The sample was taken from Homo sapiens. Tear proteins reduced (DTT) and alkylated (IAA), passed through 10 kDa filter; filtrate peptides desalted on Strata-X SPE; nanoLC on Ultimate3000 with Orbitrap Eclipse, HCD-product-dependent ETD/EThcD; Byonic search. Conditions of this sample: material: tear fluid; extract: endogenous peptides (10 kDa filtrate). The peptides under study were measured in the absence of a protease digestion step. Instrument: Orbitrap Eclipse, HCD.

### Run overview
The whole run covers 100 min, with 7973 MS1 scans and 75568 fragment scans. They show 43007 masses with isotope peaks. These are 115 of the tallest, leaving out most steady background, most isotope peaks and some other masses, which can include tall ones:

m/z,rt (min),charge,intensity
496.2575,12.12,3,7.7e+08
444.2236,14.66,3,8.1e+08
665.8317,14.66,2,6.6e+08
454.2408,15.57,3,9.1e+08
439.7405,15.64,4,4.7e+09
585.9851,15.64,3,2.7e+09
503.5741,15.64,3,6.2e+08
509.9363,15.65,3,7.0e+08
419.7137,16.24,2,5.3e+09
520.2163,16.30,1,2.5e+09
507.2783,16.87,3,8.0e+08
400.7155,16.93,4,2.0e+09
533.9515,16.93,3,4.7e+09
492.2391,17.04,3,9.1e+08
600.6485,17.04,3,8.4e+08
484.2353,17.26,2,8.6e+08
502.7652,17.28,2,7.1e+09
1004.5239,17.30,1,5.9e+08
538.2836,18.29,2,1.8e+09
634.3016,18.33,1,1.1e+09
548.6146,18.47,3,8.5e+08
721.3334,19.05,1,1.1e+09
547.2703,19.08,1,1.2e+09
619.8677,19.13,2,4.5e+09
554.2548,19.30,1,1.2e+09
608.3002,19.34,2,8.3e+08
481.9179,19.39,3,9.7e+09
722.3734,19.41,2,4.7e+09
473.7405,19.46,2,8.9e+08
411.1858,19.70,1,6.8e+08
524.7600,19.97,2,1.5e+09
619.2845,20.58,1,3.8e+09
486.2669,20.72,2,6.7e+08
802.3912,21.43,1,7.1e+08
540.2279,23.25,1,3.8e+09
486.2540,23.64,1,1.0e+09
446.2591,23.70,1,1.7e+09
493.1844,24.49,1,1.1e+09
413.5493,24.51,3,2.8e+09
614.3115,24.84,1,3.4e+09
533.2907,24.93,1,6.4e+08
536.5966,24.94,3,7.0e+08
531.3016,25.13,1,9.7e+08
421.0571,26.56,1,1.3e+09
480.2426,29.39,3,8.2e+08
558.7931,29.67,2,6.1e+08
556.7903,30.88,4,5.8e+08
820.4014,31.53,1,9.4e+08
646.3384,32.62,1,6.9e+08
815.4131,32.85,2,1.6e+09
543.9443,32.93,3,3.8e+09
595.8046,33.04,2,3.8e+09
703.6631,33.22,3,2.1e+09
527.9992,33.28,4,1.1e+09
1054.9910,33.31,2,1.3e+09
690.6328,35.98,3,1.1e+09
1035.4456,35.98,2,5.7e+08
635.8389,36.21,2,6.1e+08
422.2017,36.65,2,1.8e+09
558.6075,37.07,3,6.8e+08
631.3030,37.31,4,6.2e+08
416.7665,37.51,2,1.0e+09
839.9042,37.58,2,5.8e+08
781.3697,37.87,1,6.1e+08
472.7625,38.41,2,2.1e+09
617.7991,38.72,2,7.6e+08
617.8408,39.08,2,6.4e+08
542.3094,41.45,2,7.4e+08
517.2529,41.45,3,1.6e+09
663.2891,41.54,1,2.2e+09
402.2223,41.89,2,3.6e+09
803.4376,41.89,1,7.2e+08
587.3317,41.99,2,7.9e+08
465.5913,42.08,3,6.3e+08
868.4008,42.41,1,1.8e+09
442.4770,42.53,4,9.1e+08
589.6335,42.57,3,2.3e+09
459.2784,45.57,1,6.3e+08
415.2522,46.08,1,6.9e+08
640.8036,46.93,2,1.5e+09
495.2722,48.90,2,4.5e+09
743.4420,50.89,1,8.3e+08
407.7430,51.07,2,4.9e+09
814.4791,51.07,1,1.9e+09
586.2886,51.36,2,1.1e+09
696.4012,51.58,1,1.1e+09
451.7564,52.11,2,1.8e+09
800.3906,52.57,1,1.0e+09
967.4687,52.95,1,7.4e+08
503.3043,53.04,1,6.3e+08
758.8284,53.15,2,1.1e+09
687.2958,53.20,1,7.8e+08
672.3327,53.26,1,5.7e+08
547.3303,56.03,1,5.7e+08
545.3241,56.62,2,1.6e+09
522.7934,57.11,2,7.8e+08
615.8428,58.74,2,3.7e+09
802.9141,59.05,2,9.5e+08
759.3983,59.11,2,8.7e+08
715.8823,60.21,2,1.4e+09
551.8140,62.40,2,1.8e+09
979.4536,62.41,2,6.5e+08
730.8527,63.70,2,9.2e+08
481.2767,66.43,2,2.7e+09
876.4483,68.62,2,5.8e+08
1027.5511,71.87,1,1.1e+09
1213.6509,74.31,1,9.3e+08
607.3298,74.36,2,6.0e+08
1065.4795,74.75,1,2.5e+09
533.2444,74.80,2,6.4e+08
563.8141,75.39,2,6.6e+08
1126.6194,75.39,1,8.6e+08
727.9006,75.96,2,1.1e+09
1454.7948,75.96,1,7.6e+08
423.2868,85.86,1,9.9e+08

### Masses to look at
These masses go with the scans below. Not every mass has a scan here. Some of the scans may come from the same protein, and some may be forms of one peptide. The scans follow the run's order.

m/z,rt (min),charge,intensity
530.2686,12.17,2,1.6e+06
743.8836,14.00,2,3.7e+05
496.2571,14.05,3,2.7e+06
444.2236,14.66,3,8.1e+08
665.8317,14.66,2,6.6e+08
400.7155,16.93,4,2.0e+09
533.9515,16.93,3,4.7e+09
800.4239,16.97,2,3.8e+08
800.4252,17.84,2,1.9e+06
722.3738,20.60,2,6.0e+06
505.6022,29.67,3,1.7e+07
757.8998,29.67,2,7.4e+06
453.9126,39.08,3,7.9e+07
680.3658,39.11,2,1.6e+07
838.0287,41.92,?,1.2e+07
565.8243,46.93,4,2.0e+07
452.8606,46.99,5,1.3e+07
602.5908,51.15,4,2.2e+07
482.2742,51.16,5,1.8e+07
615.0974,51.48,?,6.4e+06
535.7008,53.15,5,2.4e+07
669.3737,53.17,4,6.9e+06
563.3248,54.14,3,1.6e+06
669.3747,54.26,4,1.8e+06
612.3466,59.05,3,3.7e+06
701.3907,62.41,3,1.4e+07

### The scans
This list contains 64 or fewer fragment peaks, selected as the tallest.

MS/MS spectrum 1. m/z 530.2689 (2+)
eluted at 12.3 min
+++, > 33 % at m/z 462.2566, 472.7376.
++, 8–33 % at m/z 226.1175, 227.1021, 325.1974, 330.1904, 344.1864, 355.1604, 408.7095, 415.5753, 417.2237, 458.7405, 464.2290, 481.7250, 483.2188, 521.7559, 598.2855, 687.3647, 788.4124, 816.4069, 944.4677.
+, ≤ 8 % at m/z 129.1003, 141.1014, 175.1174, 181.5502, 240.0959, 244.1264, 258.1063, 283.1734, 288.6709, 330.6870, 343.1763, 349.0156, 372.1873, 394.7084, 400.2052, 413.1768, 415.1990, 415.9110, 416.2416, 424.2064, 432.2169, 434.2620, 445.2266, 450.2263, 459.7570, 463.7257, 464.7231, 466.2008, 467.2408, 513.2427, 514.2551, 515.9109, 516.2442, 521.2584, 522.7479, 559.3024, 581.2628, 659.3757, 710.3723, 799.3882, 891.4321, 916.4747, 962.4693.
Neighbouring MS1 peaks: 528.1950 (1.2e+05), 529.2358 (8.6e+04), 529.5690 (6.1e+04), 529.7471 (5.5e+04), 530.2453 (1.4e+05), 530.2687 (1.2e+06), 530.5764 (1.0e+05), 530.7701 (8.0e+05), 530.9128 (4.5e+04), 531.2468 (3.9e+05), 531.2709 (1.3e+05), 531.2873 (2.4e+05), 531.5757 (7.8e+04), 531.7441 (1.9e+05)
Fragment matches: y2 +QP at 244.1264 | y5 +PQE at 598.2855 | y7 +RH at 891.4321 | y8 +A at 962.4693 | b3 +PAR at 325.1974 | b4 +H at 462.2566 | b5 +P at 559.3024 | b6 +Q at 687.3647 | b6++ at 344.1864 | b7 +E at 816.4069 | b7++ at 408.7095 | b8 +Q at 944.4677 | b8++ at 472.7376 | y2-H2O at 226.1175 | y2-NH3 at 227.1021 | y3-H2O at 355.1604 | y4-H2O at 483.2188 | y5-NH3 at 581.2628 | b4-NH3 at 445.2266 | b7-NH3 at 799.3882 | b8-H2O++ at 463.7257 | b8-NH3++ at 464.2290 | a2 at 141.1014 | a4 at 434.2620 | a7 at 788.4124 | a8 at 916.4747 | p-H2O++ at 521.2584 | p-NH3++ at 521.7559 | internal QE-H2O at 240.0959 | internal QE at 258.1063
Best match: PARHPQEQP (99%)
From: Proline-rich protein 4 (PRR4, Q16378)

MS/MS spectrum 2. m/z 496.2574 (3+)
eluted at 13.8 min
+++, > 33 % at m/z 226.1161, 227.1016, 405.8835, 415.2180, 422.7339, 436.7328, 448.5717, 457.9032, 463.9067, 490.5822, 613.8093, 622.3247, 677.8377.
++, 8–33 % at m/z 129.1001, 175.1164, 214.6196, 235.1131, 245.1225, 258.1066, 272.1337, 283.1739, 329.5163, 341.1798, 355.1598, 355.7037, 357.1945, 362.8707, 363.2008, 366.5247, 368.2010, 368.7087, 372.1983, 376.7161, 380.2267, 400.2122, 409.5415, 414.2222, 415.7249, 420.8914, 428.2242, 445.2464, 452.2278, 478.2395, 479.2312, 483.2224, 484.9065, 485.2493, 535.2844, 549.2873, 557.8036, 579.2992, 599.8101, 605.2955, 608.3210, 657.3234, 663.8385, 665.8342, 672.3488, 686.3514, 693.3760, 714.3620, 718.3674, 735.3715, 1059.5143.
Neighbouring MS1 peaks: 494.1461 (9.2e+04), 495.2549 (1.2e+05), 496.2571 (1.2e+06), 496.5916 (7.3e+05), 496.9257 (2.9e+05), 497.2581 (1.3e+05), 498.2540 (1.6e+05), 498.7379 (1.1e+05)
Relative to scan 1, the neutral mass is about 427.23 Da heavier. Moved by the same mass, divided by the ion's charge: that scan's b6++ to 557.8036 (b9++ here), b7++ to 622.3247 (b10++ here), b8++ to 686.3514 (b11++ here).
Fragment matches: y9 at 1059.5143 | y10++ +R at 608.3210 | y10+++ at 405.8835 | y11++ +D at 665.8342 | b2 +RD at 272.1337 | b3++ +R at 214.6196 | b6++ +PAR at 376.7161 | b7++ +H at 445.2464 | b9++ +PQ at 557.8036 | b10++ +E at 622.3247 | b11++ +Q at 686.3514 | y2-H2O at 226.1161 | y2-NH3 at 227.1016 | y3-H2O at 355.1598 | y4-H2O at 483.2224 | y10-NH3++ at 599.8101 | y11-NH3++ at 657.3234 | b5-NH3 at 579.2992 | b6-NH3++ at 368.2010 | b7-NH3++ at 436.7328 | b9-NH3++ at 549.2873 | b10-NH3++ at 613.8093 | b11-NH3++ at 677.8377 | p-NH3+++ at 490.5822
Best match: RDRPARHPQEQP (99%)
From: Proline-rich protein 4 (PRR4, Q16378)

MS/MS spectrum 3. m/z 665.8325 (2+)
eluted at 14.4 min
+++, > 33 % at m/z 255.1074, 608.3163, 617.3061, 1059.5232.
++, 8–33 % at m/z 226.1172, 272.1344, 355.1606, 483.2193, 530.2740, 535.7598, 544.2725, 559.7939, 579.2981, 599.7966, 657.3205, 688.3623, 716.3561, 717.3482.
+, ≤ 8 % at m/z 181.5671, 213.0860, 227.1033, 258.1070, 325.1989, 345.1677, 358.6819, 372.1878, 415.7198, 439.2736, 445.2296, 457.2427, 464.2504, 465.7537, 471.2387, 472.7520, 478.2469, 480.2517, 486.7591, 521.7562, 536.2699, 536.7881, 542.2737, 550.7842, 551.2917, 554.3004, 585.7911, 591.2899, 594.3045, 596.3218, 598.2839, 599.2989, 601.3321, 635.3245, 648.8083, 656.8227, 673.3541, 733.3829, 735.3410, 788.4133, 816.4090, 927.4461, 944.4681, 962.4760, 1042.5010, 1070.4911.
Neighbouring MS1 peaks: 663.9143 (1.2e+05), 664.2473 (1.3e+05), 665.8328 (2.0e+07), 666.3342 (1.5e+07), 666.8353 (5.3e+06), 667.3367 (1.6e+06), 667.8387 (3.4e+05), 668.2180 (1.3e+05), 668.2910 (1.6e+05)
Against scan 2, this peptide measures about 156.10 Da lighter. Recurring here: that scan's y9 and y10++. Moved by the same mass, divided by the ion's charge: scan 2's b10++ to 544.2725 (b9++ here).
Fragment matches: y5 at 598.2839 | y6 +H at 735.3410 | y8 +AR at 962.4760 | y9 +P at 1059.5232 | y9++ at 530.2740 | y10++ +R at 608.3163 | b2 +DR at 272.1344 | b5 +PAR at 596.3218 | b6 +H at 733.3829 | b7++ +P at 415.7198 | b9++ +QE at 544.2725 | y2-H2O at 226.1172 | y2-NH3 at 227.1033 | y3-H2O at 355.1606 | y4-H2O at 483.2193 | y8-H2O at 944.4681 | y9-NH3 at 1042.5010 | y9-NH3++ at 521.7562 | b2-NH3 at 255.1074 | b5-NH3 at 579.2981 | b6-NH3 at 716.3561 | b6-NH3++ at 358.6819 | b8-NH3++ at 471.2387 | b9-NH3++ at 535.7598 | b10-H2O++ at 599.2989 | b10-NH3++ at 599.7966 | p-H2O++ at 656.8227 | p-NH3++ at 657.3205 | internal QE at 258.1070 | internal RPA at 325.1989
Best match: DRPARHPQEQP (99%)
From: Proline-rich protein 4 (PRR4, Q16378)

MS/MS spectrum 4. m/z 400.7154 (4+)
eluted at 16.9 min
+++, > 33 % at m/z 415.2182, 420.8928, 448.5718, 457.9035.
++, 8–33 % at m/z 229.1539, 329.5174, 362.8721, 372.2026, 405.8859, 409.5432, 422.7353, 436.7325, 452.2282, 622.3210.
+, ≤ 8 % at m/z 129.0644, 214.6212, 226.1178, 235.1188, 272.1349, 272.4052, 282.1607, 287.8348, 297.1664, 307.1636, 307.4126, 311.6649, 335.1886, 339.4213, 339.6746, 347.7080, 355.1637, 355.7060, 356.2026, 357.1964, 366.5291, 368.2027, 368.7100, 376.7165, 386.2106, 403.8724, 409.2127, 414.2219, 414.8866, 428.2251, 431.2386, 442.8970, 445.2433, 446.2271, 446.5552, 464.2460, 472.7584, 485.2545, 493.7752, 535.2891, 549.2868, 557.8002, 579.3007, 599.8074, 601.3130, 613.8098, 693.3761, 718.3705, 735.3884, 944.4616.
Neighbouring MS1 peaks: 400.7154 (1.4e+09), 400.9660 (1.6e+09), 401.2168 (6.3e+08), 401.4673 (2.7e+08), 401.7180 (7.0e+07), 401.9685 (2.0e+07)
Against scan 2, this peptide measures about 113.08 Da heavier. Shared peaks include that scan's b2, b3++, b6++, b7++, b9++ and b10++.
Fragment matches: y2 +PL at 229.1539 | b2 +RD at 272.1349 | b3++ +R at 214.6212 | b6++ +PAR at 376.7165 | b7++ +H at 445.2433 | b7+++ at 297.1664 | b8++ +P at 493.7752 | b8+++ at 329.5174 | b9++ +Q at 557.8002 | b9+++ at 372.2026 | b10++ +E at 622.3210 | b10+++ at 415.2182 | b11+++ +Q at 457.9035 | b5-NH3 at 579.3007 | b6-NH3++ at 368.2027 | b7-NH3++ at 436.7325 | b8-NH3++ at 485.2545 | b9-NH3++ at 549.2868 | b10-NH3++ at 613.8098 | internal PQ at 226.1178 | internal HP at 235.1188
Best match: RDRPARHPQEQPL (99%)
From: Proline-rich protein 4 (PRR4, Q16378)

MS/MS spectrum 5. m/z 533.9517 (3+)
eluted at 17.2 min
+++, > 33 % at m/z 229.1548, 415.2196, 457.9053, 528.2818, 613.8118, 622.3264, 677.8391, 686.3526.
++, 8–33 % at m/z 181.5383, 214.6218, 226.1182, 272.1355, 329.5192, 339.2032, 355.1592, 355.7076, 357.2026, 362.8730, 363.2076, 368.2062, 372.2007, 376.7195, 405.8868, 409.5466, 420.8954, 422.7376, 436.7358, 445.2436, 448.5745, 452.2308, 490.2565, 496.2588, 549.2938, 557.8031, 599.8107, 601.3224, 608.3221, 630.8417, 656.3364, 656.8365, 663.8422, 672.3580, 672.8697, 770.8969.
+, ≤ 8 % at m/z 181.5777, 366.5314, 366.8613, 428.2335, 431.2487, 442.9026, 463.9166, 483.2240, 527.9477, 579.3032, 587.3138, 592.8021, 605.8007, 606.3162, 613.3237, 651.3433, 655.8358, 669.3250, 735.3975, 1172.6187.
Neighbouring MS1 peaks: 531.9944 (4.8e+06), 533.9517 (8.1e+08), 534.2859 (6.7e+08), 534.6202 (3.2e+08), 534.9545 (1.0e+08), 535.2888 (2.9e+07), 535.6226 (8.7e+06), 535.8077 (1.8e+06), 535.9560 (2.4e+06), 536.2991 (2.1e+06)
The same neutral mass as scan 4, at another charge and at about the same time. The peaks in common include scan 4's b2, b3++, b6++, b7++, b9++, b10++ and y2.
Fragment matches: y2 +PL at 229.1548 | y10 at 1172.6187 | b2 +RD at 272.1355 | b3 +R at 428.2335 | b3++ at 214.6218 | b6++ +PAR at 376.7195 | b7++ +H at 445.2436 | b9++ +PQ at 557.8031 | b10++ +E at 622.3264 | b11++ +Q at 686.3526 | y3-H2O at 339.2032 | b5-NH3 at 579.3032 | b6-NH3 at 735.3975 | b6-NH3++ at 368.2062 | b7-NH3++ at 436.7358 | b9-NH3++ at 549.2938 | b10-H2O++ at 613.3237 | b10-NH3++ at 613.8118 | b11-NH3++ at 677.8391 | p-H2O+++ at 527.9477 | p-NH3+++ at 528.2818 | internal PQ at 226.1182 | internal PQE at 355.1592
Best match: RDRPARHPQEQPL (99%)
From: Proline-rich protein 4 (PRR4, Q16378)

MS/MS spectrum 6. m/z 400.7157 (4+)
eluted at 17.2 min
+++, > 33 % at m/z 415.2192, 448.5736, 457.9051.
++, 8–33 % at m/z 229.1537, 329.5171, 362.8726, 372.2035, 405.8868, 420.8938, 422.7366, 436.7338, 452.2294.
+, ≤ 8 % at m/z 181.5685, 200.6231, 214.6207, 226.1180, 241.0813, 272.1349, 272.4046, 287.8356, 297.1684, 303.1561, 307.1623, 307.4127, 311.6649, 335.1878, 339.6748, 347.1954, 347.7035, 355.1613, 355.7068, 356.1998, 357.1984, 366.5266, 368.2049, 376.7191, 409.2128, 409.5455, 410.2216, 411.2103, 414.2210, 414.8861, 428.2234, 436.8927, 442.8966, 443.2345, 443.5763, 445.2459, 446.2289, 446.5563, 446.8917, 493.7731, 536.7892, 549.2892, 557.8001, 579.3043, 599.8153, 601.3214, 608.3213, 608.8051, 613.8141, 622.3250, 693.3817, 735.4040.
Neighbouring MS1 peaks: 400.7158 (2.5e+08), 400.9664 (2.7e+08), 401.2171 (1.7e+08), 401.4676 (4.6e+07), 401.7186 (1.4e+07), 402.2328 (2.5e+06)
Same neutral mass as scan 5, at another charge and at about the same time. Shared peaks include that scan's b2, b3++, b6++, b7++, b9++, b10++ and y2.
Fragment matches: y2 +PL at 229.1537 | y11+++ at 443.5763 | b2 +RD at 272.1349 | b3++ +R at 214.6207 | b6++ +PAR at 376.7191 | b7++ +H at 445.2459 | b7+++ at 297.1684 | b8++ +P at 493.7731 | b8+++ at 329.5171 | b9++ +Q at 557.8001 | b9+++ at 372.2035 | b10++ +E at 622.3250 | b10+++ at 415.2192 | b11+++ +Q at 457.9051 | b3-H2O at 410.2216 | b3-NH3 at 411.2103 | b5-NH3 at 579.3043 | b6-NH3 at 735.4040 | b6-NH3++ at 368.2049 | b7-NH3++ at 436.7338 | b9-NH3++ at 549.2892 | b10-NH3++ at 613.8141 | internal PQ at 226.1180 | internal PQE at 355.1613
Best match: RDRPARHPQEQPL (99%)
From: Proline-rich protein 4 (PRR4, Q16378)

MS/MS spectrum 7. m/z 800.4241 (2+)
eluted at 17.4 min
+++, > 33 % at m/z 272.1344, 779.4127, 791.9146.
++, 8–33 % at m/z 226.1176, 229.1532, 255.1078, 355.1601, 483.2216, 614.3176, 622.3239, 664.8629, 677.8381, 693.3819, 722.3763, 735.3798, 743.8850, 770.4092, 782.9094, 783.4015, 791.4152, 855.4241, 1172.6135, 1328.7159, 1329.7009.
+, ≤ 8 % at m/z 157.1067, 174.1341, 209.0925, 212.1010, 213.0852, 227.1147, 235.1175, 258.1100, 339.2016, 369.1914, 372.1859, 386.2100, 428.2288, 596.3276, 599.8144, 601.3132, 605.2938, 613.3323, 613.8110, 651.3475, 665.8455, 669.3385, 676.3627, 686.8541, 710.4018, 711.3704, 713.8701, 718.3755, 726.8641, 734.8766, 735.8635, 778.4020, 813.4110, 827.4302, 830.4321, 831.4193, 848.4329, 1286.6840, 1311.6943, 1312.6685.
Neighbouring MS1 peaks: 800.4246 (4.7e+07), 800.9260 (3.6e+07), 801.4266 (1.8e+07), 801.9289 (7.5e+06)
The same neutral mass as scan 6, in a different charge state and at about the same time. Recurring here: that scan's b2, b10++ and y2.
Fragment matches: y2 +PL at 229.1532 | y5 +QEQ at 614.3176 | y6 +P at 711.3704 | y7 +H at 848.4329 | y10 +PAR at 1172.6135 | y11 +R at 1328.7159 | y11++ at 664.8629 | y12++ +D at 722.3763 | b2 +RD at 272.1344 | b3 +R at 428.2288 | b5 +PA at 596.3276 | b10++ at 622.3239 | b12++ +QP at 734.8766 | y3-H2O at 339.2016 | y7-H2O at 830.4321 | y11-NH3 at 1311.6943 | y12-NH3++ at 713.8701 | b2-NH3 at 255.1078 | b10-NH3++ at 613.8110 | b11-NH3++ at 677.8381 | p-H2O++ at 791.4152 | p-NH3++ at 791.9146 | internal PQ at 226.1176 | internal HP at 235.1175 | internal QE at 258.1100 | internal PQE at 355.1601 | internal PQEQ at 483.2216
Best match: RDRPARHPQEQPL (99%)
From: Proline-rich protein 4 (PRR4, Q16378)

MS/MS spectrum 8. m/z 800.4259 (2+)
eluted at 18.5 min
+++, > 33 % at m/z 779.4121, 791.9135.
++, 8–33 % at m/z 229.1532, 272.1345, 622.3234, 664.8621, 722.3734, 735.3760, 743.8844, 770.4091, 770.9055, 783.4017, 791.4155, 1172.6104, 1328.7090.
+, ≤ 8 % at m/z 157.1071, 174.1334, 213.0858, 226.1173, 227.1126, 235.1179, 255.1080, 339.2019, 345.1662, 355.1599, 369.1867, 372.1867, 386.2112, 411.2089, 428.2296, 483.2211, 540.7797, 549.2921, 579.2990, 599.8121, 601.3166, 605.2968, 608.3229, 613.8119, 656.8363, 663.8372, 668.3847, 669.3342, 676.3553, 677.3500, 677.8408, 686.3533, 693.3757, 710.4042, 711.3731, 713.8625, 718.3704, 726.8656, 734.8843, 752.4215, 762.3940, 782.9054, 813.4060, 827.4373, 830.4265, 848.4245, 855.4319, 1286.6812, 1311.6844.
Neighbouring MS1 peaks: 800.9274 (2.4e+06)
Same neutral mass as scan 6, at another charge. The peaks in common include scan 6's b2, b10++ and y2.
Fragment matches: y2 +PL at 229.1532 | y6 at 711.3731 | y7 +H at 848.4245 | y10 +PAR at 1172.6104 | y11 +R at 1328.7090 | y11++ at 664.8621 | y12++ +D at 722.3734 | b2 +RD at 272.1345 | b3 +R at 428.2296 | b6 +PAR at 752.4215 | b10++ at 622.3234 | b11++ +Q at 686.3533 | b12++ +P at 734.8843 | y3-H2O at 339.2019 | y7-H2O at 830.4265 | y11-NH3 at 1311.6844 | y12-NH3++ at 713.8625 | b2-NH3 at 255.1080 | b3-NH3 at 411.2089 | b5-NH3 at 579.2990 | b9-NH3++ at 549.2921 | b10-NH3++ at 613.8119 | b11-H2O++ at 677.3500 | b11-NH3++ at 677.8408 | p-H2O++ at 791.4155 | p-NH3++ at 791.9135 | internal PQ at 226.1173 | internal HP at 235.1179 | internal PQE at 355.1599 | internal DRP at 369.1867 | internal PQEQ at 483.2211
Best match: RDRPARHPQEQPL (99%)
From: Proline-rich protein 4 (PRR4, Q16378)

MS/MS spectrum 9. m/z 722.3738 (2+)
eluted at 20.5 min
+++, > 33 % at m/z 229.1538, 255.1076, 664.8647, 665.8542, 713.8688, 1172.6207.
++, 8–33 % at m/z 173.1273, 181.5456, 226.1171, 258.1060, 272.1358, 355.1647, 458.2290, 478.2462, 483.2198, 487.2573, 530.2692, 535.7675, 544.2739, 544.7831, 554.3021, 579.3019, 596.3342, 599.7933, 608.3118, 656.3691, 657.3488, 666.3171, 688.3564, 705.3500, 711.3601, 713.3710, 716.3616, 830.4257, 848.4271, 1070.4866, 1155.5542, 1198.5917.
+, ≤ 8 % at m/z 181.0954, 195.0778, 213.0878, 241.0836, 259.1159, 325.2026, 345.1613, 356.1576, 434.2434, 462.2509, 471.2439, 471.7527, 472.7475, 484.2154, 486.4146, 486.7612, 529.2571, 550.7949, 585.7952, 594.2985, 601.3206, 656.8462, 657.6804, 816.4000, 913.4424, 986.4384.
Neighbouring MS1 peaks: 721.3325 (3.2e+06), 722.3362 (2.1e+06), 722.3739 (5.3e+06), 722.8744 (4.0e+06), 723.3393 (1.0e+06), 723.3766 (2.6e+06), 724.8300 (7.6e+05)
Against scan 3, the neutral mass is about 113.08 Da heavier. Recurring here: scan 3's b2, b5 and b9++. Shifted by that mass, divided by the ion's charge: that scan's y5 to 711.3601 (y6 here), y6 to 848.4271 (y7 here), y9 to 1172.6207 (y10 here), y10++ to 664.8647 (y11++ here).
Fragment matches: y2 +PL at 229.1538 | y6 at 711.3601 | y7 +H at 848.4271 | y10 +PAR at 1172.6207 | y11++ +R at 664.8647 | b2 +DR at 272.1358 | b5 +PAR at 596.3342 | b7 +HP at 830.4257 | b9++ +QE at 544.2739 | b10++ +Q at 608.3118 | b2-NH3 at 255.1076 | b5-NH3 at 579.3019 | b6-NH3 at 716.3616 | b8-NH3++ at 471.2439 | b9-NH3++ at 535.7675 | b10-NH3 at 1198.5917 | b10-NH3++ at 599.7933 | p-H2O++ at 713.3710 | p-NH3++ at 713.8688 | internal PQ at 226.1171 | internal PQE at 355.1647 | internal PQEQ at 483.2198
Best match: DRPARHPQEQPL (99%)
From: Proline-rich protein 4 (PRR4, Q16378)

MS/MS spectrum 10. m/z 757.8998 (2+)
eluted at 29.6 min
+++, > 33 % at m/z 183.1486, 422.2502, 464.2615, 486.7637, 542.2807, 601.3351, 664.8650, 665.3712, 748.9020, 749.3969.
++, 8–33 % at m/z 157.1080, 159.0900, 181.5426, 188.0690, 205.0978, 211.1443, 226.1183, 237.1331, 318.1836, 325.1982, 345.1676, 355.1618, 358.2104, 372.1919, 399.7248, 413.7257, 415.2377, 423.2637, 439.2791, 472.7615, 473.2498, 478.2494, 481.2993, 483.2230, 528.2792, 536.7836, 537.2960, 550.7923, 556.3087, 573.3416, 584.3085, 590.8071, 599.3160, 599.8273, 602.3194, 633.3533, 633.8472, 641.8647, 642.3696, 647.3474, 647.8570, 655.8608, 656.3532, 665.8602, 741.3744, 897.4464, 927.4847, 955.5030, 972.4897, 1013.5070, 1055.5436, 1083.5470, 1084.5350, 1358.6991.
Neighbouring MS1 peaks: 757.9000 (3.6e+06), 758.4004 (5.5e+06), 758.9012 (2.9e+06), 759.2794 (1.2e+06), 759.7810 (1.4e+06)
Fragment matches: y1 +W at 205.0978 | y2 +L at 318.1836 | y3 +P at 415.2377 | y7 at 897.4464 | y11 at 1358.6991 | b3 +RPA at 325.1982 | b4 +R at 481.2993 | b6++ +HP at 358.2104 | b8++ +QE at 486.7637 | b9++ +Q at 550.7923 | b10++ +P at 599.3160 | b11++ +L at 655.8608 | b2-NH3 at 237.1331 | b5-NH3 at 601.3351 | b7-NH3++ at 413.7257 | b8-NH3 at 955.5030 | b8-NH3++ at 478.2494 | b9-NH3 at 1083.5470 | b9-NH3++ at 542.2807 | b10-NH3++ at 590.8071 | b11-NH3++ at 647.3474 | p-H2O++ at 748.9020 | p-NH3++ at 749.3969 | internal PL-CO at 183.1486 | internal PL at 211.1443 | internal PQ at 226.1183 | internal PQE at 355.1618 | internal PQEQ at 483.2230 | imm W at 159.0900
Best match: RPARHPQEQPLW (99%)
From: Proline-rich protein 4 (PRR4, Q16378)

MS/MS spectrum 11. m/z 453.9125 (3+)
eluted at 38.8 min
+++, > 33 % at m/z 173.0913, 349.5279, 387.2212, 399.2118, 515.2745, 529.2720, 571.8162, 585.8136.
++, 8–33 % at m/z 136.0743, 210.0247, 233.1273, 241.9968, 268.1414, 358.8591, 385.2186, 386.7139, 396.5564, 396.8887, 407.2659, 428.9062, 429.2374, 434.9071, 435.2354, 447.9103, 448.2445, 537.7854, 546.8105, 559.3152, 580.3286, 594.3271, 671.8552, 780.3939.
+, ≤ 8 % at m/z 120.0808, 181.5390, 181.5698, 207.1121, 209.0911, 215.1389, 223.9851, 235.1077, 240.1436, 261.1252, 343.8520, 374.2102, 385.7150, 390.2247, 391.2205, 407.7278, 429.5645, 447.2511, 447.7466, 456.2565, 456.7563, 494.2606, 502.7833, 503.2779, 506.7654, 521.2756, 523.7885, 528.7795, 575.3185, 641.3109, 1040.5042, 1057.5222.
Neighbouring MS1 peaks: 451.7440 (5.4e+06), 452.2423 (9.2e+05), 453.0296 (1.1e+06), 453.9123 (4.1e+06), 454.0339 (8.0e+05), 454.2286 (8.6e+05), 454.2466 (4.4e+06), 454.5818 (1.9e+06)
Fragment matches: y2 +PG at 173.0913 | y9++ at 546.8105 | b2 +[Gln->pyro-Glu]-QR at 268.1414 | b6++ at 407.7278 | b7++ +P at 456.2565 | b8++ +Y at 537.7854 | b9++ +L at 594.3271 | b5-NH3 at 641.3109 | b6-NH3++ at 399.2118 | b7-H2O++ at 447.2511 | b7-NH3++ at 447.7466 | b8-NH3 at 1057.5222 | b8-H2O++ at 528.7795 | b8-NH3++ at 529.2720 | b9-NH3++ at 585.8136 | a2 at 240.1436 | a3 at 387.2212 | p-H2O+++ at 447.9103 | p-NH3+++ at 448.2445 | internal FS-CO at 207.1121 | internal PY-CO at 233.1273 | internal FS at 235.1077 | internal PY at 261.1252 | internal PYL at 374.2102 | imm F at 120.0808 | imm Y at 136.0743 | b7++ iso1 at 456.7563
Best match: [Gln->pyro-Glu]-QRFSRRPYLPG (95%)
From: Opiorphin prepropeptide (OPRPN, Q99935)

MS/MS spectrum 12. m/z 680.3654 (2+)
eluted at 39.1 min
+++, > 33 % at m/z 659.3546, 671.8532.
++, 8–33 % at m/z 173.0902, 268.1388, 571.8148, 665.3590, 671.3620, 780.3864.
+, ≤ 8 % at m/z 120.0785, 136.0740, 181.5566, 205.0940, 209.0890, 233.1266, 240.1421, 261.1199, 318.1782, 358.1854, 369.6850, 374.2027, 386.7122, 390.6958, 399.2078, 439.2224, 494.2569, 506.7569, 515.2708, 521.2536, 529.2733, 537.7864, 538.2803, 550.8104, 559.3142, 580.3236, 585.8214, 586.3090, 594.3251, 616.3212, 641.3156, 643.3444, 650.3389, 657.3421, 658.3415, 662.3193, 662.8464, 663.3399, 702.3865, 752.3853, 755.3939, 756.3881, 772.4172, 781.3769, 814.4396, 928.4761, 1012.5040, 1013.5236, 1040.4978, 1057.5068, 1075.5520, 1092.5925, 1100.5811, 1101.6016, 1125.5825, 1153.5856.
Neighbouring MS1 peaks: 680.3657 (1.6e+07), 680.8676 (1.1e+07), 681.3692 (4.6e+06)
Same neutral mass as scan 11, in a different charge state and at about the same time. The peaks in common include scan 11's b2, b8++, b9++ and y2.
Fragment matches: y2 +PG at 173.0902 | y6 at 702.3865 | y9 +FSR at 1092.5925 | b2 +[Gln->pyro-Glu]-QR at 268.1388 | b5 +FSR at 658.3415 | b6 +R at 814.4396 | b8++ +PY at 537.7864 | b9++ +L at 594.3251 | y9-NH3 at 1075.5520 | y9-NH3++ at 538.2803 | b5-NH3 at 641.3156 | b6-NH3++ at 399.2078 | b8-NH3++ at 529.2733 | b9-NH3++ at 585.8214 | a2 at 240.1421 | p-H2O++ at 671.3620 | p-NH3++ at 671.8532 | imm F at 120.0785 | imm Y at 136.0740
Best match: [Gln->pyro-Glu]-QRFSRRPYLPG (98%)
From: Opiorphin prepropeptide (OPRPN, Q99935)

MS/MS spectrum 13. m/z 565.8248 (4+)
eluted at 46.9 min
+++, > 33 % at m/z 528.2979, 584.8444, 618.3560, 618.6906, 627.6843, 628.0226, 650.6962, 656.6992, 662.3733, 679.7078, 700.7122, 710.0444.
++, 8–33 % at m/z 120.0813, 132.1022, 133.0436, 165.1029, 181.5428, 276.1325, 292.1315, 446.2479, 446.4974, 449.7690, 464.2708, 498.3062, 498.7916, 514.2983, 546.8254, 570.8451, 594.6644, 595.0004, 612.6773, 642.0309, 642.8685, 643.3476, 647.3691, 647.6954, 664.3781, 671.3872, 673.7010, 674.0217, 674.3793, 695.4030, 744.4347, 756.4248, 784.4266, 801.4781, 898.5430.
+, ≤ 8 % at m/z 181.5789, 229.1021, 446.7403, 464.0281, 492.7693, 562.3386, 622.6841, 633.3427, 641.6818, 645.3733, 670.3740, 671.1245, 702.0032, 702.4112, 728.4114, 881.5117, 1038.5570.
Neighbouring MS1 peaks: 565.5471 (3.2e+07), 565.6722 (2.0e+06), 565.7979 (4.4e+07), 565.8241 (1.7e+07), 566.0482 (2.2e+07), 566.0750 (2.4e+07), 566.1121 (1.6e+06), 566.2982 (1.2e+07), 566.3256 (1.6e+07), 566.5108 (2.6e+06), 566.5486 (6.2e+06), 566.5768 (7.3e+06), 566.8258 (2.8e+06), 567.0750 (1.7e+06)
Fragment matches: y6 at 801.4781 | y7 +P at 898.5430 | y7++ at 449.7690 | y8++ +P at 498.3062 | y9++ +P at 546.8254 | y13++ at 744.4347 | b8++ at 464.2708 | b9++ +Q at 528.2979 | b10++ +L at 584.8444 | y7-NH3 at 881.5117 | b5-NH3 at 643.3476 | b6-NH3 at 756.4248 | b9-NH3 at 1038.5570
Best match: SRRPYLPGQLPPPPLYRPR (90%)
From: Opiorphin prepropeptide (OPRPN, Q99935)

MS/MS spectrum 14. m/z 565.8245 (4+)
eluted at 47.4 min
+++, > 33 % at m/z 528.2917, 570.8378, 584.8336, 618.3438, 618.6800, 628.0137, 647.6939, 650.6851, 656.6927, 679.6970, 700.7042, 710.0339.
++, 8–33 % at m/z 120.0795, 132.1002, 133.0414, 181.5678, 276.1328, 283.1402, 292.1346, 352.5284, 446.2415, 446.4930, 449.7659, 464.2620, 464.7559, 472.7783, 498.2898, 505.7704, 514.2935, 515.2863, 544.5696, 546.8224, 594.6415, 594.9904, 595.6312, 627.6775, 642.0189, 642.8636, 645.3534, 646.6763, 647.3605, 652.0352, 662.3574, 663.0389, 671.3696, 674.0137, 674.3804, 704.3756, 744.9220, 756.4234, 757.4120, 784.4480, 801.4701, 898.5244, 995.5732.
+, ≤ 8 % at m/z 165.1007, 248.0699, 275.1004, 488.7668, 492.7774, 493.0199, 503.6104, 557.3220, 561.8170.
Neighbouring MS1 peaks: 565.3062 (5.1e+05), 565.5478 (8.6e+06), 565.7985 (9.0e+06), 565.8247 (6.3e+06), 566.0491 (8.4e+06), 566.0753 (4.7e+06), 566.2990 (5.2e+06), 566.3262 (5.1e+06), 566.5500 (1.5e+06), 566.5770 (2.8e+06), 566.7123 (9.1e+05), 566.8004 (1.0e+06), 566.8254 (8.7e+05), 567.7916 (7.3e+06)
The same precursor as scan 13 and at about the same time. The peaks in common include that scan's b8++, b9++, b10++, y6, y7, y7++ and y9++.
Fragment matches: y6 at 801.4701 | y7 +P at 898.5244 | y7++ at 449.7659 | y8 +P at 995.5732 | y8++ at 498.2898 | y9++ +P at 546.8224 | b8++ at 464.2620 | b9++ +Q at 528.2917 | b9+++ at 352.5284 | b10++ +L at 584.8336 | b15+++ at 557.3220 | y6-NH3 at 784.4480 | b6-NH3 at 756.4234 | internal PGQ at 283.1402
Best match: SRRPYLPGQLPPPPLYRPR (90%)
From: Opiorphin prepropeptide (OPRPN, Q99935)

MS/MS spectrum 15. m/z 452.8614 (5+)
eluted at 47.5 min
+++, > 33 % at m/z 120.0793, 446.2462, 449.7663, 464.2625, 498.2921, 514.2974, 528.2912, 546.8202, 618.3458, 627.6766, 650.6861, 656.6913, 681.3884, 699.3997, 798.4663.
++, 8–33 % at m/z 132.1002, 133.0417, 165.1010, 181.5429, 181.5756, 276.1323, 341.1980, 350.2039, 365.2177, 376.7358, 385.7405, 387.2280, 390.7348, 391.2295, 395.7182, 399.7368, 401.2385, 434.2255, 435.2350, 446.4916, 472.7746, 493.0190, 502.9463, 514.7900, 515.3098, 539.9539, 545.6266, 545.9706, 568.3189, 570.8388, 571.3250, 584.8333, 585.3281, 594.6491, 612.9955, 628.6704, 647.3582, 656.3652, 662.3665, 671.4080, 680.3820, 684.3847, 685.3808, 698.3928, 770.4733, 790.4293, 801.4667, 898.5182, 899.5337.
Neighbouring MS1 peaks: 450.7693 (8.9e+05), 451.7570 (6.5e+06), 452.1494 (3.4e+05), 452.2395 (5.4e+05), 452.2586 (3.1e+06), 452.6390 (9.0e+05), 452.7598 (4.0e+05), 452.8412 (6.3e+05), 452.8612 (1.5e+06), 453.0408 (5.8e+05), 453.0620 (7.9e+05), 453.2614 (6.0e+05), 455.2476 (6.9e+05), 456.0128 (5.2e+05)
The same neutral mass as scan 13, in a different charge state. Recurring here: scan 13's b8++, b9++, b10++, y6, y7++ and y9++.
Fragment matches: y6 at 801.4667 | y6++ at 401.2385 | y7 +P at 898.5182 | y7++ at 449.7663 | y8++ +P at 498.2921 | y9++ +P at 546.8202 | b6++ at 387.2280 | b8++ +PG at 464.2625 | b9++ +Q at 528.2912 | b10++ +L at 584.8333
Best match: SRRPYLPGQLPPPPLYRPR (90%)
From: Opiorphin prepropeptide (OPRPN, Q99935)

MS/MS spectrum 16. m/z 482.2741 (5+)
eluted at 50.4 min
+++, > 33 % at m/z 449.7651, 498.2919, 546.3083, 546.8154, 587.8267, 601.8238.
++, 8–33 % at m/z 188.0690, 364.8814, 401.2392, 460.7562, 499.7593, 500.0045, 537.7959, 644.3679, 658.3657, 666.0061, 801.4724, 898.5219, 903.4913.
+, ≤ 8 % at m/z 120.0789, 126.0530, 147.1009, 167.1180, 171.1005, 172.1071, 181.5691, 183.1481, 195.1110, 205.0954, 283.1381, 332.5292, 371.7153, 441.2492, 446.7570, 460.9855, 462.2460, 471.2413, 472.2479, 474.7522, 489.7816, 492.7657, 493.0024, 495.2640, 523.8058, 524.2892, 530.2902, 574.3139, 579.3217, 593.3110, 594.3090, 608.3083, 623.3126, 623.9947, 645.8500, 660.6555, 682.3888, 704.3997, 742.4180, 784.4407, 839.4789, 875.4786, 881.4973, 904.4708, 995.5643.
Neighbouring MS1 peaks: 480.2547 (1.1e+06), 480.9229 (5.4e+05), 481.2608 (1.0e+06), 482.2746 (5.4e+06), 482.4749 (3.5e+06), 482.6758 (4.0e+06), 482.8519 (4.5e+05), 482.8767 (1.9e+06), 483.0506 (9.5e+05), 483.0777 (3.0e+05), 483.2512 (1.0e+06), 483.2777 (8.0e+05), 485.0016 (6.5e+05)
Against scan 15, the neutral mass is about 147.06 Da heavier. Shared peaks include scan 15's y6, y6++, y7, y7++, y8++ and y9++. Moved by the same mass, divided by the ion's charge: scan 15's b6++ to 460.7562 (b7++ here), b8++ to 537.7959 (b9++ here), b9++ to 601.8238 (b10++ here), b10++ to 658.3657 (b11++ here).
Fragment matches: y6 at 801.4724 | y6++ at 401.2392 | y7 +P at 898.5219 | y7++ at 449.7651 | y8 +P at 995.5643 | y8++ at 498.2919 | y8+++ at 332.5292 | y9++ +P at 546.8154 | y9+++ at 364.8814 | b5 at 644.3679 | b7++ +YL at 460.7562 | b9++ +PG at 537.7959 | b10++ +Q at 601.8238 | b11++ +L at 658.3657 | y4-NH3 at 574.3139 | y6-NH3 at 784.4407 | y7-NH3 at 881.4973 | y7-NH3++ at 441.2492 | y8-NH3++ at 489.7816 | b7-NH3 at 903.4913 | b10-NH3++ at 593.3110 | internal PP-CO at 167.1180 | internal PP at 195.1110 | internal PGQ at 283.1381 | imm F at 120.0789
Best match: FSRRPYLPGQLPPPPLYRPR (90%)
From: Opiorphin prepropeptide (OPRPN, Q99935)

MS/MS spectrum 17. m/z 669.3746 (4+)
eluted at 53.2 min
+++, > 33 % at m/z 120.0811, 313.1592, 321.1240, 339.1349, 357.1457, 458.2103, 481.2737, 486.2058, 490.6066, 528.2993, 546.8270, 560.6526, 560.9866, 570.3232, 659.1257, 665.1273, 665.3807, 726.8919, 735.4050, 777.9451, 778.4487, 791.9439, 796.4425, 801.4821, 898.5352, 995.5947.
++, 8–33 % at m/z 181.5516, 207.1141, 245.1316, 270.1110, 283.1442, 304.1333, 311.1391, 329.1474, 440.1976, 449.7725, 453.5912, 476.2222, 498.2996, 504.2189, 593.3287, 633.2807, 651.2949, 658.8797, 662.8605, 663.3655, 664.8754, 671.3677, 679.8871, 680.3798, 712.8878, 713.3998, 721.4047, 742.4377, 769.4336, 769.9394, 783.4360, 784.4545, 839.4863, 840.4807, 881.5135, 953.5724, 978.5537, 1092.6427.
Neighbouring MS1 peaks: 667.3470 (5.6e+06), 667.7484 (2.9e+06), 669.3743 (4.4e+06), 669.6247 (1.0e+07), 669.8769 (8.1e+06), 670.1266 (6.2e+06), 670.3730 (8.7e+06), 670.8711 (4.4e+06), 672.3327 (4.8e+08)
Against scan 16, this peptide measures about 267.14 Da heavier. The peaks in common include that scan's y6, y7, y7++, y8++ and y9++. Moved by the same mass, divided by the ion's charge: that scan's b9++ to 671.3677 (b11++ here), b10++ to 735.4050 (b12++ here), b11++ to 791.9439 (b13++ here).
Fragment matches: y6 at 801.4821 | y7 +P at 898.5352 | y7++ at 449.7725 | y8 +P at 995.5947 | y8++ at 498.2996 | y9 +P at 1092.6427 | y9++ at 546.8270 | b11++ at 671.3677 | b12++ +Q at 735.4050 | b12+++ at 490.6066 | b13++ +L at 791.9439 | b13+++ at 528.2993 | b14++ +P at 840.4807 | b14+++ at 560.6526 | y6-NH3 at 784.4545 | y7-NH3 at 881.5135 | y8-NH3 at 978.5537 | y11-NH3++ at 658.8797 | b6-H2O at 796.4425 | b11-NH3++ at 662.8605 | b12-NH3++ at 726.8919 | b13-NH3++ at 783.4360 | p-H2O++++ at 664.8754 | p-NH3++++ at 665.1273 | internal PGQ at 283.1442 | imm F at 120.0811 | b14+++ iso1 at 560.9866 | b11-NH3++ iso1 at 663.3655 | p-NH3++++ iso1 at 665.3807
Best match: [Gln->pyro-Glu]-QRFSRRPYLPGQLPPPPLYRPR (90%)
From: Opiorphin prepropeptide (OPRPN, Q99935)

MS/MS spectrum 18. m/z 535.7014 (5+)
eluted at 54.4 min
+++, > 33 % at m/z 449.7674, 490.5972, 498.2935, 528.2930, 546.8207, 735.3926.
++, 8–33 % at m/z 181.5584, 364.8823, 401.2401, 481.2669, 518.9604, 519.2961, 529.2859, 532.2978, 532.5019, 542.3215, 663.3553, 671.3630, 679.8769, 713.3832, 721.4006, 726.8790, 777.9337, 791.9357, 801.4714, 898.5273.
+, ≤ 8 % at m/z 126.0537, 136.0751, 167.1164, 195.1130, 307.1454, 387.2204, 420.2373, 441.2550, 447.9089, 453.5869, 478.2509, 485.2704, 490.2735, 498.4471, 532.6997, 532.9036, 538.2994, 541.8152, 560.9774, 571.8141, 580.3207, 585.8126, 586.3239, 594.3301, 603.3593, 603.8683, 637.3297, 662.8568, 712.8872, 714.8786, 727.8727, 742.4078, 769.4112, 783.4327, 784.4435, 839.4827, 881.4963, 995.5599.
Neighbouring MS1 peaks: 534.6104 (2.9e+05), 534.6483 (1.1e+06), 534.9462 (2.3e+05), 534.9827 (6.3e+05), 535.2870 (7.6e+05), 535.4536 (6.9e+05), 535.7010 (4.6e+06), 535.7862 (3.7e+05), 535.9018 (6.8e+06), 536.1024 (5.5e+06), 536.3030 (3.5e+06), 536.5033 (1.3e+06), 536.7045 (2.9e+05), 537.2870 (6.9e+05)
The same neutral mass as scan 17, in a different charge state. Recurring here: scan 17's b12+++, b13++, b13+++, y6, y7, y7++, y8++ and y9++.
Fragment matches: y6 at 801.4714 | y6++ at 401.2401 | y7 +P at 898.5273 | y7++ at 449.7674 | y8++ +P at 498.2935 | y9++ +P at 546.8207 | y9+++ at 364.8823 | y10++ +L at 603.3593 | b9++ at 594.3301 | b11++ +PG at 671.3630 | b11+++ at 447.9089 | b12++ +Q at 735.3926 | b12+++ at 490.5972 | b13++ +L at 791.9357 | b13+++ at 528.2930 | y6-NH3 at 784.4435 | y7-NH3 at 881.4963 | y7-NH3++ at 441.2550 | b9-NH3++ at 585.8126 | b12-NH3++ at 726.8790 | p-NH3^5 at 532.2978 | internal PP-CO at 167.1164 | internal PP at 195.1130 | imm Y at 136.0751 | p-NH3^5 iso1 at 532.5019 | p-NH3^5 iso2 at 532.6997 | p-NH3^5 iso3 at 532.9036
Best match: [Gln->pyro-Glu]-QRFSRRPYLPGQLPPPPLYRPR (90%)
From: Opiorphin prepropeptide (OPRPN, Q99935)

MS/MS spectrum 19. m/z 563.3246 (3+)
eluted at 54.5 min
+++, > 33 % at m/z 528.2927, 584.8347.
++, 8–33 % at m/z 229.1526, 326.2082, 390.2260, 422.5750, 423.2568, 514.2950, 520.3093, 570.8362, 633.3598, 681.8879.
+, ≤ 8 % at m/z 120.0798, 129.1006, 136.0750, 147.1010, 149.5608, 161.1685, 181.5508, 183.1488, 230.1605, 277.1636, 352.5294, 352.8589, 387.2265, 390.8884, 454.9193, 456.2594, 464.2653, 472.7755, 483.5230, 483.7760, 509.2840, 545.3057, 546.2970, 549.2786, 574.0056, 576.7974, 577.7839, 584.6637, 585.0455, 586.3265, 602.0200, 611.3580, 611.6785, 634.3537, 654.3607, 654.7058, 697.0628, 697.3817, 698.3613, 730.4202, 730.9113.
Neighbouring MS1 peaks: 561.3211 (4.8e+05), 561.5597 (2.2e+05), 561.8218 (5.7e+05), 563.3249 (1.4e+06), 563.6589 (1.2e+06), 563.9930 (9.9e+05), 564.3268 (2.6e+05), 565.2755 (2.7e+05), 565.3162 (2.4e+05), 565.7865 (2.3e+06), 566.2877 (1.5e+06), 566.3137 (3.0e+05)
Relative to scan 14, this peptide measures about 572.32 Da lighter. Shared peaks include scan 14's b8++, b9++ and b10++. Shifted by that mass: that scan's y6 to 229.1526 (y2 here), y7 to 326.2082 (y3 here), y8 to 423.2568 (y4 here).
Fragment matches: y2 +PL at 229.1526 | y3 +P at 326.2082 | y4 +P at 423.2568 | y5 +P at 520.3093 | b6++ at 387.2265 | b8++ +PG at 464.2653 | b9++ +Q at 528.2927 | b10++ +L at 584.8347 | b11++ +P at 633.3598 | b12++ +P at 681.8879 | b13++ +P at 730.4202 | imm Y at 136.0750
Best match: SRRPYLPGQLPPPPL (99%)
From: Opiorphin prepropeptide (OPRPN, Q99935)

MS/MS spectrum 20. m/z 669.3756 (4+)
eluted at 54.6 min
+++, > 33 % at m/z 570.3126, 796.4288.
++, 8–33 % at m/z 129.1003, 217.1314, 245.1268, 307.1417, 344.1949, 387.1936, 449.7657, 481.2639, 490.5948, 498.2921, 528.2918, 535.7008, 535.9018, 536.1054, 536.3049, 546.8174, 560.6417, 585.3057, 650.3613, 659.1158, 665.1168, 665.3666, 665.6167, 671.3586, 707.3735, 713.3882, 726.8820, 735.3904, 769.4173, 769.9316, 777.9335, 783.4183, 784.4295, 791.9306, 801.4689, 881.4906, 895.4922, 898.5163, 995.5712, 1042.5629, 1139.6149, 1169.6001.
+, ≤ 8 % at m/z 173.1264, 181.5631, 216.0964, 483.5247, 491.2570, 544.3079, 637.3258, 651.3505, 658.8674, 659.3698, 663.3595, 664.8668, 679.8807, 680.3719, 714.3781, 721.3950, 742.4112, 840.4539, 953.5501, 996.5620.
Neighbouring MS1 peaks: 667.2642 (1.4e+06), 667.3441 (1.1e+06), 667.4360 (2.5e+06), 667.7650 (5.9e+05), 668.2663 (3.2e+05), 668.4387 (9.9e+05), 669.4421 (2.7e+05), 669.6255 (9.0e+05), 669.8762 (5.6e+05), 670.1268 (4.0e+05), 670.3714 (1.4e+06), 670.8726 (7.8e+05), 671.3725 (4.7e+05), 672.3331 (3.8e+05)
The same neutral mass as scan 18, in a different charge state and at about the same time. Recurring here: scan 18's b12+++, b13++, b13+++, y6, y7, y7++, y8++ and y9++.
Fragment matches: y6 at 801.4689 | y7 +P at 898.5163 | y7++ at 449.7657 | y8 +P at 995.5712 | y8++ at 498.2921 | y9++ +P at 546.8174 | b11++ at 671.3586 | b12++ +Q at 735.3904 | b12+++ at 490.5948 | b13++ +L at 791.9306 | b13+++ at 528.2918 | b14++ +P at 840.4539 | b14+++ at 560.6417 | b18++ at 1042.5629 | y5-NH3++ at 344.1949 | y7-NH3 at 881.4906 | y11-NH3++ at 658.8674 | b6-H2O at 796.4288 | b12-NH3++ at 726.8820 | b13-NH3++ at 783.4183 | p-H2O++++ at 664.8668 | p-NH3++++ at 665.1168 | internal PPPPLY at 665.3666 | y11-NH3++ iso1 at 659.3698
Best match: [Gln->pyro-Glu]-QRFSRRPYLPGQLPPPPLYRPR (90%)
From: Opiorphin prepropeptide (OPRPN, Q99935)
Another precursor seems to contribute: SLPFVPGRVPPSS [z=2] - b5 at 544.3079 | y9 at 895.4922 | b9 at 953.5501 | y11 at 1139.6149

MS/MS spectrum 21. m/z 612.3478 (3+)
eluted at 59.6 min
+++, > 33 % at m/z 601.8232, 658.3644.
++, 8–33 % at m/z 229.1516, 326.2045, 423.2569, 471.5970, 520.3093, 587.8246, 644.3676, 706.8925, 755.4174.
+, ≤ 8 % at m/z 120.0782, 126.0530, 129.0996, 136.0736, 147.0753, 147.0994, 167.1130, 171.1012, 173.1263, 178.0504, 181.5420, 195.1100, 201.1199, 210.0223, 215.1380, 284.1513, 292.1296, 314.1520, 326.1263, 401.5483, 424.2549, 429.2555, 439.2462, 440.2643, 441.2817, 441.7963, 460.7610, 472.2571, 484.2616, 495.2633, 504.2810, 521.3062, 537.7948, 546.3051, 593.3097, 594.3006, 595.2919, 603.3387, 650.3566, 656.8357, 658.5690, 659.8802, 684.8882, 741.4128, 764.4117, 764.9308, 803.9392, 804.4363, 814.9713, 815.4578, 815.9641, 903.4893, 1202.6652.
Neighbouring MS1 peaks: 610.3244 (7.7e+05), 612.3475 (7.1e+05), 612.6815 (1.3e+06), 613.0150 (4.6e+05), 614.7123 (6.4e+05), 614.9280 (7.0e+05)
Relative to scan 19, the neutral mass is about 147.07 Da heavier. Recurring here: that scan's y2, y3, y4 and y5. Shifted by that mass, divided by the ion's charge: that scan's b6++ to 460.7610 (b7++ here), b8++ to 537.7948 (b9++ here), b9++ to 601.8232 (b10++ here), b10++ to 658.3644 (b11++ here), b11++ to 706.8925 (b12++ here).
Fragment matches: y2 +PL at 229.1516 | y3 +P at 326.2045 | y4 +P at 423.2569 | y5 +P at 520.3093 | b5 at 644.3676 | b7++ +YL at 460.7610 | b9++ +PG at 537.7948 | b10 +Q at 1202.6652 | b10++ at 601.8232 | b11++ +L at 658.3644 | b12++ +P at 706.8925 | b13++ +P at 755.4174 | b14++ +P at 803.9392 | b7-NH3 at 903.4893 | b10-NH3++ at 593.3097 | imm F at 120.0782 | imm Y at 136.0736 | b14++ iso1 at 804.4363
Best match: FSRRPYLPGQLPPPPL (99%)
From: Opiorphin prepropeptide (OPRPN, Q99935)

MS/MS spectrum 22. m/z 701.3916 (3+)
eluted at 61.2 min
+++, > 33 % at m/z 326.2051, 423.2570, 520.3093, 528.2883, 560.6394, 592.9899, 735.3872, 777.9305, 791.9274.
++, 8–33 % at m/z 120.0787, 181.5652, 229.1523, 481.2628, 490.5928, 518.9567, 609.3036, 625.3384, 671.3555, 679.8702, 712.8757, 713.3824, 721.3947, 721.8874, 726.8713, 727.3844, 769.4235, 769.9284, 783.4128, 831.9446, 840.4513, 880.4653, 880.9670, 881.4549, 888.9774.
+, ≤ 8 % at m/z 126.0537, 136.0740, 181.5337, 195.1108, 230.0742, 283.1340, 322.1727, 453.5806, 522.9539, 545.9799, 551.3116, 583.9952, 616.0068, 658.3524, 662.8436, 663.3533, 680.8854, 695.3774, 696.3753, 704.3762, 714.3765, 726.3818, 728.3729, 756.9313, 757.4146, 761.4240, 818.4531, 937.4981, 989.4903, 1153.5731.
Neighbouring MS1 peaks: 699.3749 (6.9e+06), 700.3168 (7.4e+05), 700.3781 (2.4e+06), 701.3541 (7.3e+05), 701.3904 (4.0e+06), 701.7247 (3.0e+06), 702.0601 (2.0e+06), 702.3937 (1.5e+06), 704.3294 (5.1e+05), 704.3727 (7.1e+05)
Relative to scan 18, the neutral mass is about 572.32 Da lighter. Shared peaks include that scan's b11++, b12++ and b13++. Shifted by that mass: that scan's y6 to 229.1523 (y2 here), y7 to 326.2051 (y3 here).
Fragment matches: y2 +PL at 229.1523 | y3 +P at 326.2051 | y4 +P at 423.2570 | y5 +P at 520.3093 | b11++ at 671.3555 | b12++ +Q at 735.3872 | b13++ +L at 791.9274 | b14++ +P at 840.4513 | b15++ +P at 888.9774 | b16++ +P at 937.4981 | b11-NH3++ at 662.8436 | b12-H2O++ at 726.3818 | b12-NH3++ at 726.8713 | b13-NH3++ at 783.4128 | b14-NH3++ at 831.9446 | b15-NH3++ at 880.4653 | p-H2O+++ at 695.3774 | internal PP at 195.1108 | imm F at 120.0787 | imm Y at 136.0740 | b15-NH3++ iso1 at 880.9670
Best match: [Gln->pyro-Glu]-QRFSRRPYLPGQLPPPPL (90%)
From: Opiorphin prepropeptide (OPRPN, Q99935)

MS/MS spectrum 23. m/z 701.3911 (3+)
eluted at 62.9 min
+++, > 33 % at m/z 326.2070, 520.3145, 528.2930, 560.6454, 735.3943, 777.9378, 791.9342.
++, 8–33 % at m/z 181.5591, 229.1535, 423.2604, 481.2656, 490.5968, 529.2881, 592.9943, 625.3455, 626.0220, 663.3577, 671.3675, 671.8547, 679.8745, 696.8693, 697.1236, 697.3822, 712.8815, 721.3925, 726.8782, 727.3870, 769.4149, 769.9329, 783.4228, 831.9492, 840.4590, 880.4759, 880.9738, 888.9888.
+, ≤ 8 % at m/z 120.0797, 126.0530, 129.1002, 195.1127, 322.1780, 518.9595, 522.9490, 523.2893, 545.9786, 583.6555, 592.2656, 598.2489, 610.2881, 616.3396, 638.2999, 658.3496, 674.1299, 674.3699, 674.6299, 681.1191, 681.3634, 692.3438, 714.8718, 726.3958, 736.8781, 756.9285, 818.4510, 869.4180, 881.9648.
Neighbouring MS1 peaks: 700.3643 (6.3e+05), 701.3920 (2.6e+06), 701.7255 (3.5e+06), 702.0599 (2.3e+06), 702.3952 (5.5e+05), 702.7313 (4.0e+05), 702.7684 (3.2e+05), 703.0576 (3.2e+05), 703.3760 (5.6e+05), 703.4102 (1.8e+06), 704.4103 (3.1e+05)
Same precursor as scan 22, but 2 min later. Recurring here: that scan's b12++, b13++, b14++, b15++, y2, y3, y4 and y5.
Fragment matches: y2 +PL at 229.1535 | y3 +P at 326.2070 | y4 +P at 423.2604 | y5 +P at 520.3145 | b5 at 658.3496 | b11++ at 671.3675 | b12++ +Q at 735.3943 | b13++ +L at 791.9342 | b14++ +P at 840.4590 | b15++ +P at 888.9888 | b12-H2O++ at 726.3958 | b12-NH3++ at 726.8782 | b13-NH3++ at 783.4228 | b14-NH3++ at 831.9492 | b15-NH3++ at 880.4759 | internal PP at 195.1127 | imm F at 120.0797 | b15-NH3++ iso1 at 880.9738
Best match: [Gln->pyro-Glu]-QRFSRRPYLPGQLPPPPL (90%)
From: Opiorphin prepropeptide (OPRPN, Q99935)

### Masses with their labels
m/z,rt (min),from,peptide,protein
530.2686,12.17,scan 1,PARHPQEQP,PRR4
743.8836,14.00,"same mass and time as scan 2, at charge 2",RDRPARHPQEQP,PRR4
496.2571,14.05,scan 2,RDRPARHPQEQP,PRR4
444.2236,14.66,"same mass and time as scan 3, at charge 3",DRPARHPQEQP,PRR4
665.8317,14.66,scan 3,DRPARHPQEQP,PRR4
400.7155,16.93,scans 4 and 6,RDRPARHPQEQPL,PRR4
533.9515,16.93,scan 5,RDRPARHPQEQPL,PRR4
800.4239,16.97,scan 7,RDRPARHPQEQPL,PRR4
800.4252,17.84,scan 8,RDRPARHPQEQPL,PRR4
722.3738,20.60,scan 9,DRPARHPQEQPL,PRR4
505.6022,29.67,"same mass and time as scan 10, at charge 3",RPARHPQEQPLW,PRR4
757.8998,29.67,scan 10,RPARHPQEQPLW,PRR4
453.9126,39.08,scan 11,[Gln->pyro-Glu]-QRFSRRPYLPG,OPRPN
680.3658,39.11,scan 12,[Gln->pyro-Glu]-QRFSRRPYLPG,OPRPN
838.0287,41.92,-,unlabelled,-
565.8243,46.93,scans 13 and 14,SRRPYLPGQLPPPPLYRPR,OPRPN
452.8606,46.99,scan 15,SRRPYLPGQLPPPPLYRPR,OPRPN
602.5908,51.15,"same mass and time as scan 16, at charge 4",FSRRPYLPGQLPPPPLYRPR,OPRPN
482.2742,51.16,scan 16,FSRRPYLPGQLPPPPLYRPR,OPRPN
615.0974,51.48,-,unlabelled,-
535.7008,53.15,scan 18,[Gln->pyro-Glu]-QRFSRRPYLPGQLPPPPLYRPR,OPRPN
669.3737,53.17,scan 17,[Gln->pyro-Glu]-QRFSRRPYLPGQLPPPPLYRPR,OPRPN
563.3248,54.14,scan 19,SRRPYLPGQLPPPPL,OPRPN
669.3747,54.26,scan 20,[Gln->pyro-Glu]-QRFSRRPYLPGQLPPPPLYRPR,OPRPN
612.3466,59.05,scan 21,FSRRPYLPGQLPPPPL,OPRPN
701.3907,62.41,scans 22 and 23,[Gln->pyro-Glu]-QRFSRRPYLPGQLPPPPL,OPRPN

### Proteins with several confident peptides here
- Scans 1, 2, 3, 4, 5, 6, 7, 8, 9 and 10: 6 peptides of Proline-rich protein 4 (PRR4, Q16378). These scans cover residues 121-134 of its 134 residues.
- Scans 11, 12, 13, 14, 15, 16, 17, 18, 19, 20, 21, 22 and 23: 7 peptides of Opiorphin prepropeptide (OPRPN, Q99935). These scans cover residues 22-43 of its 248 residues.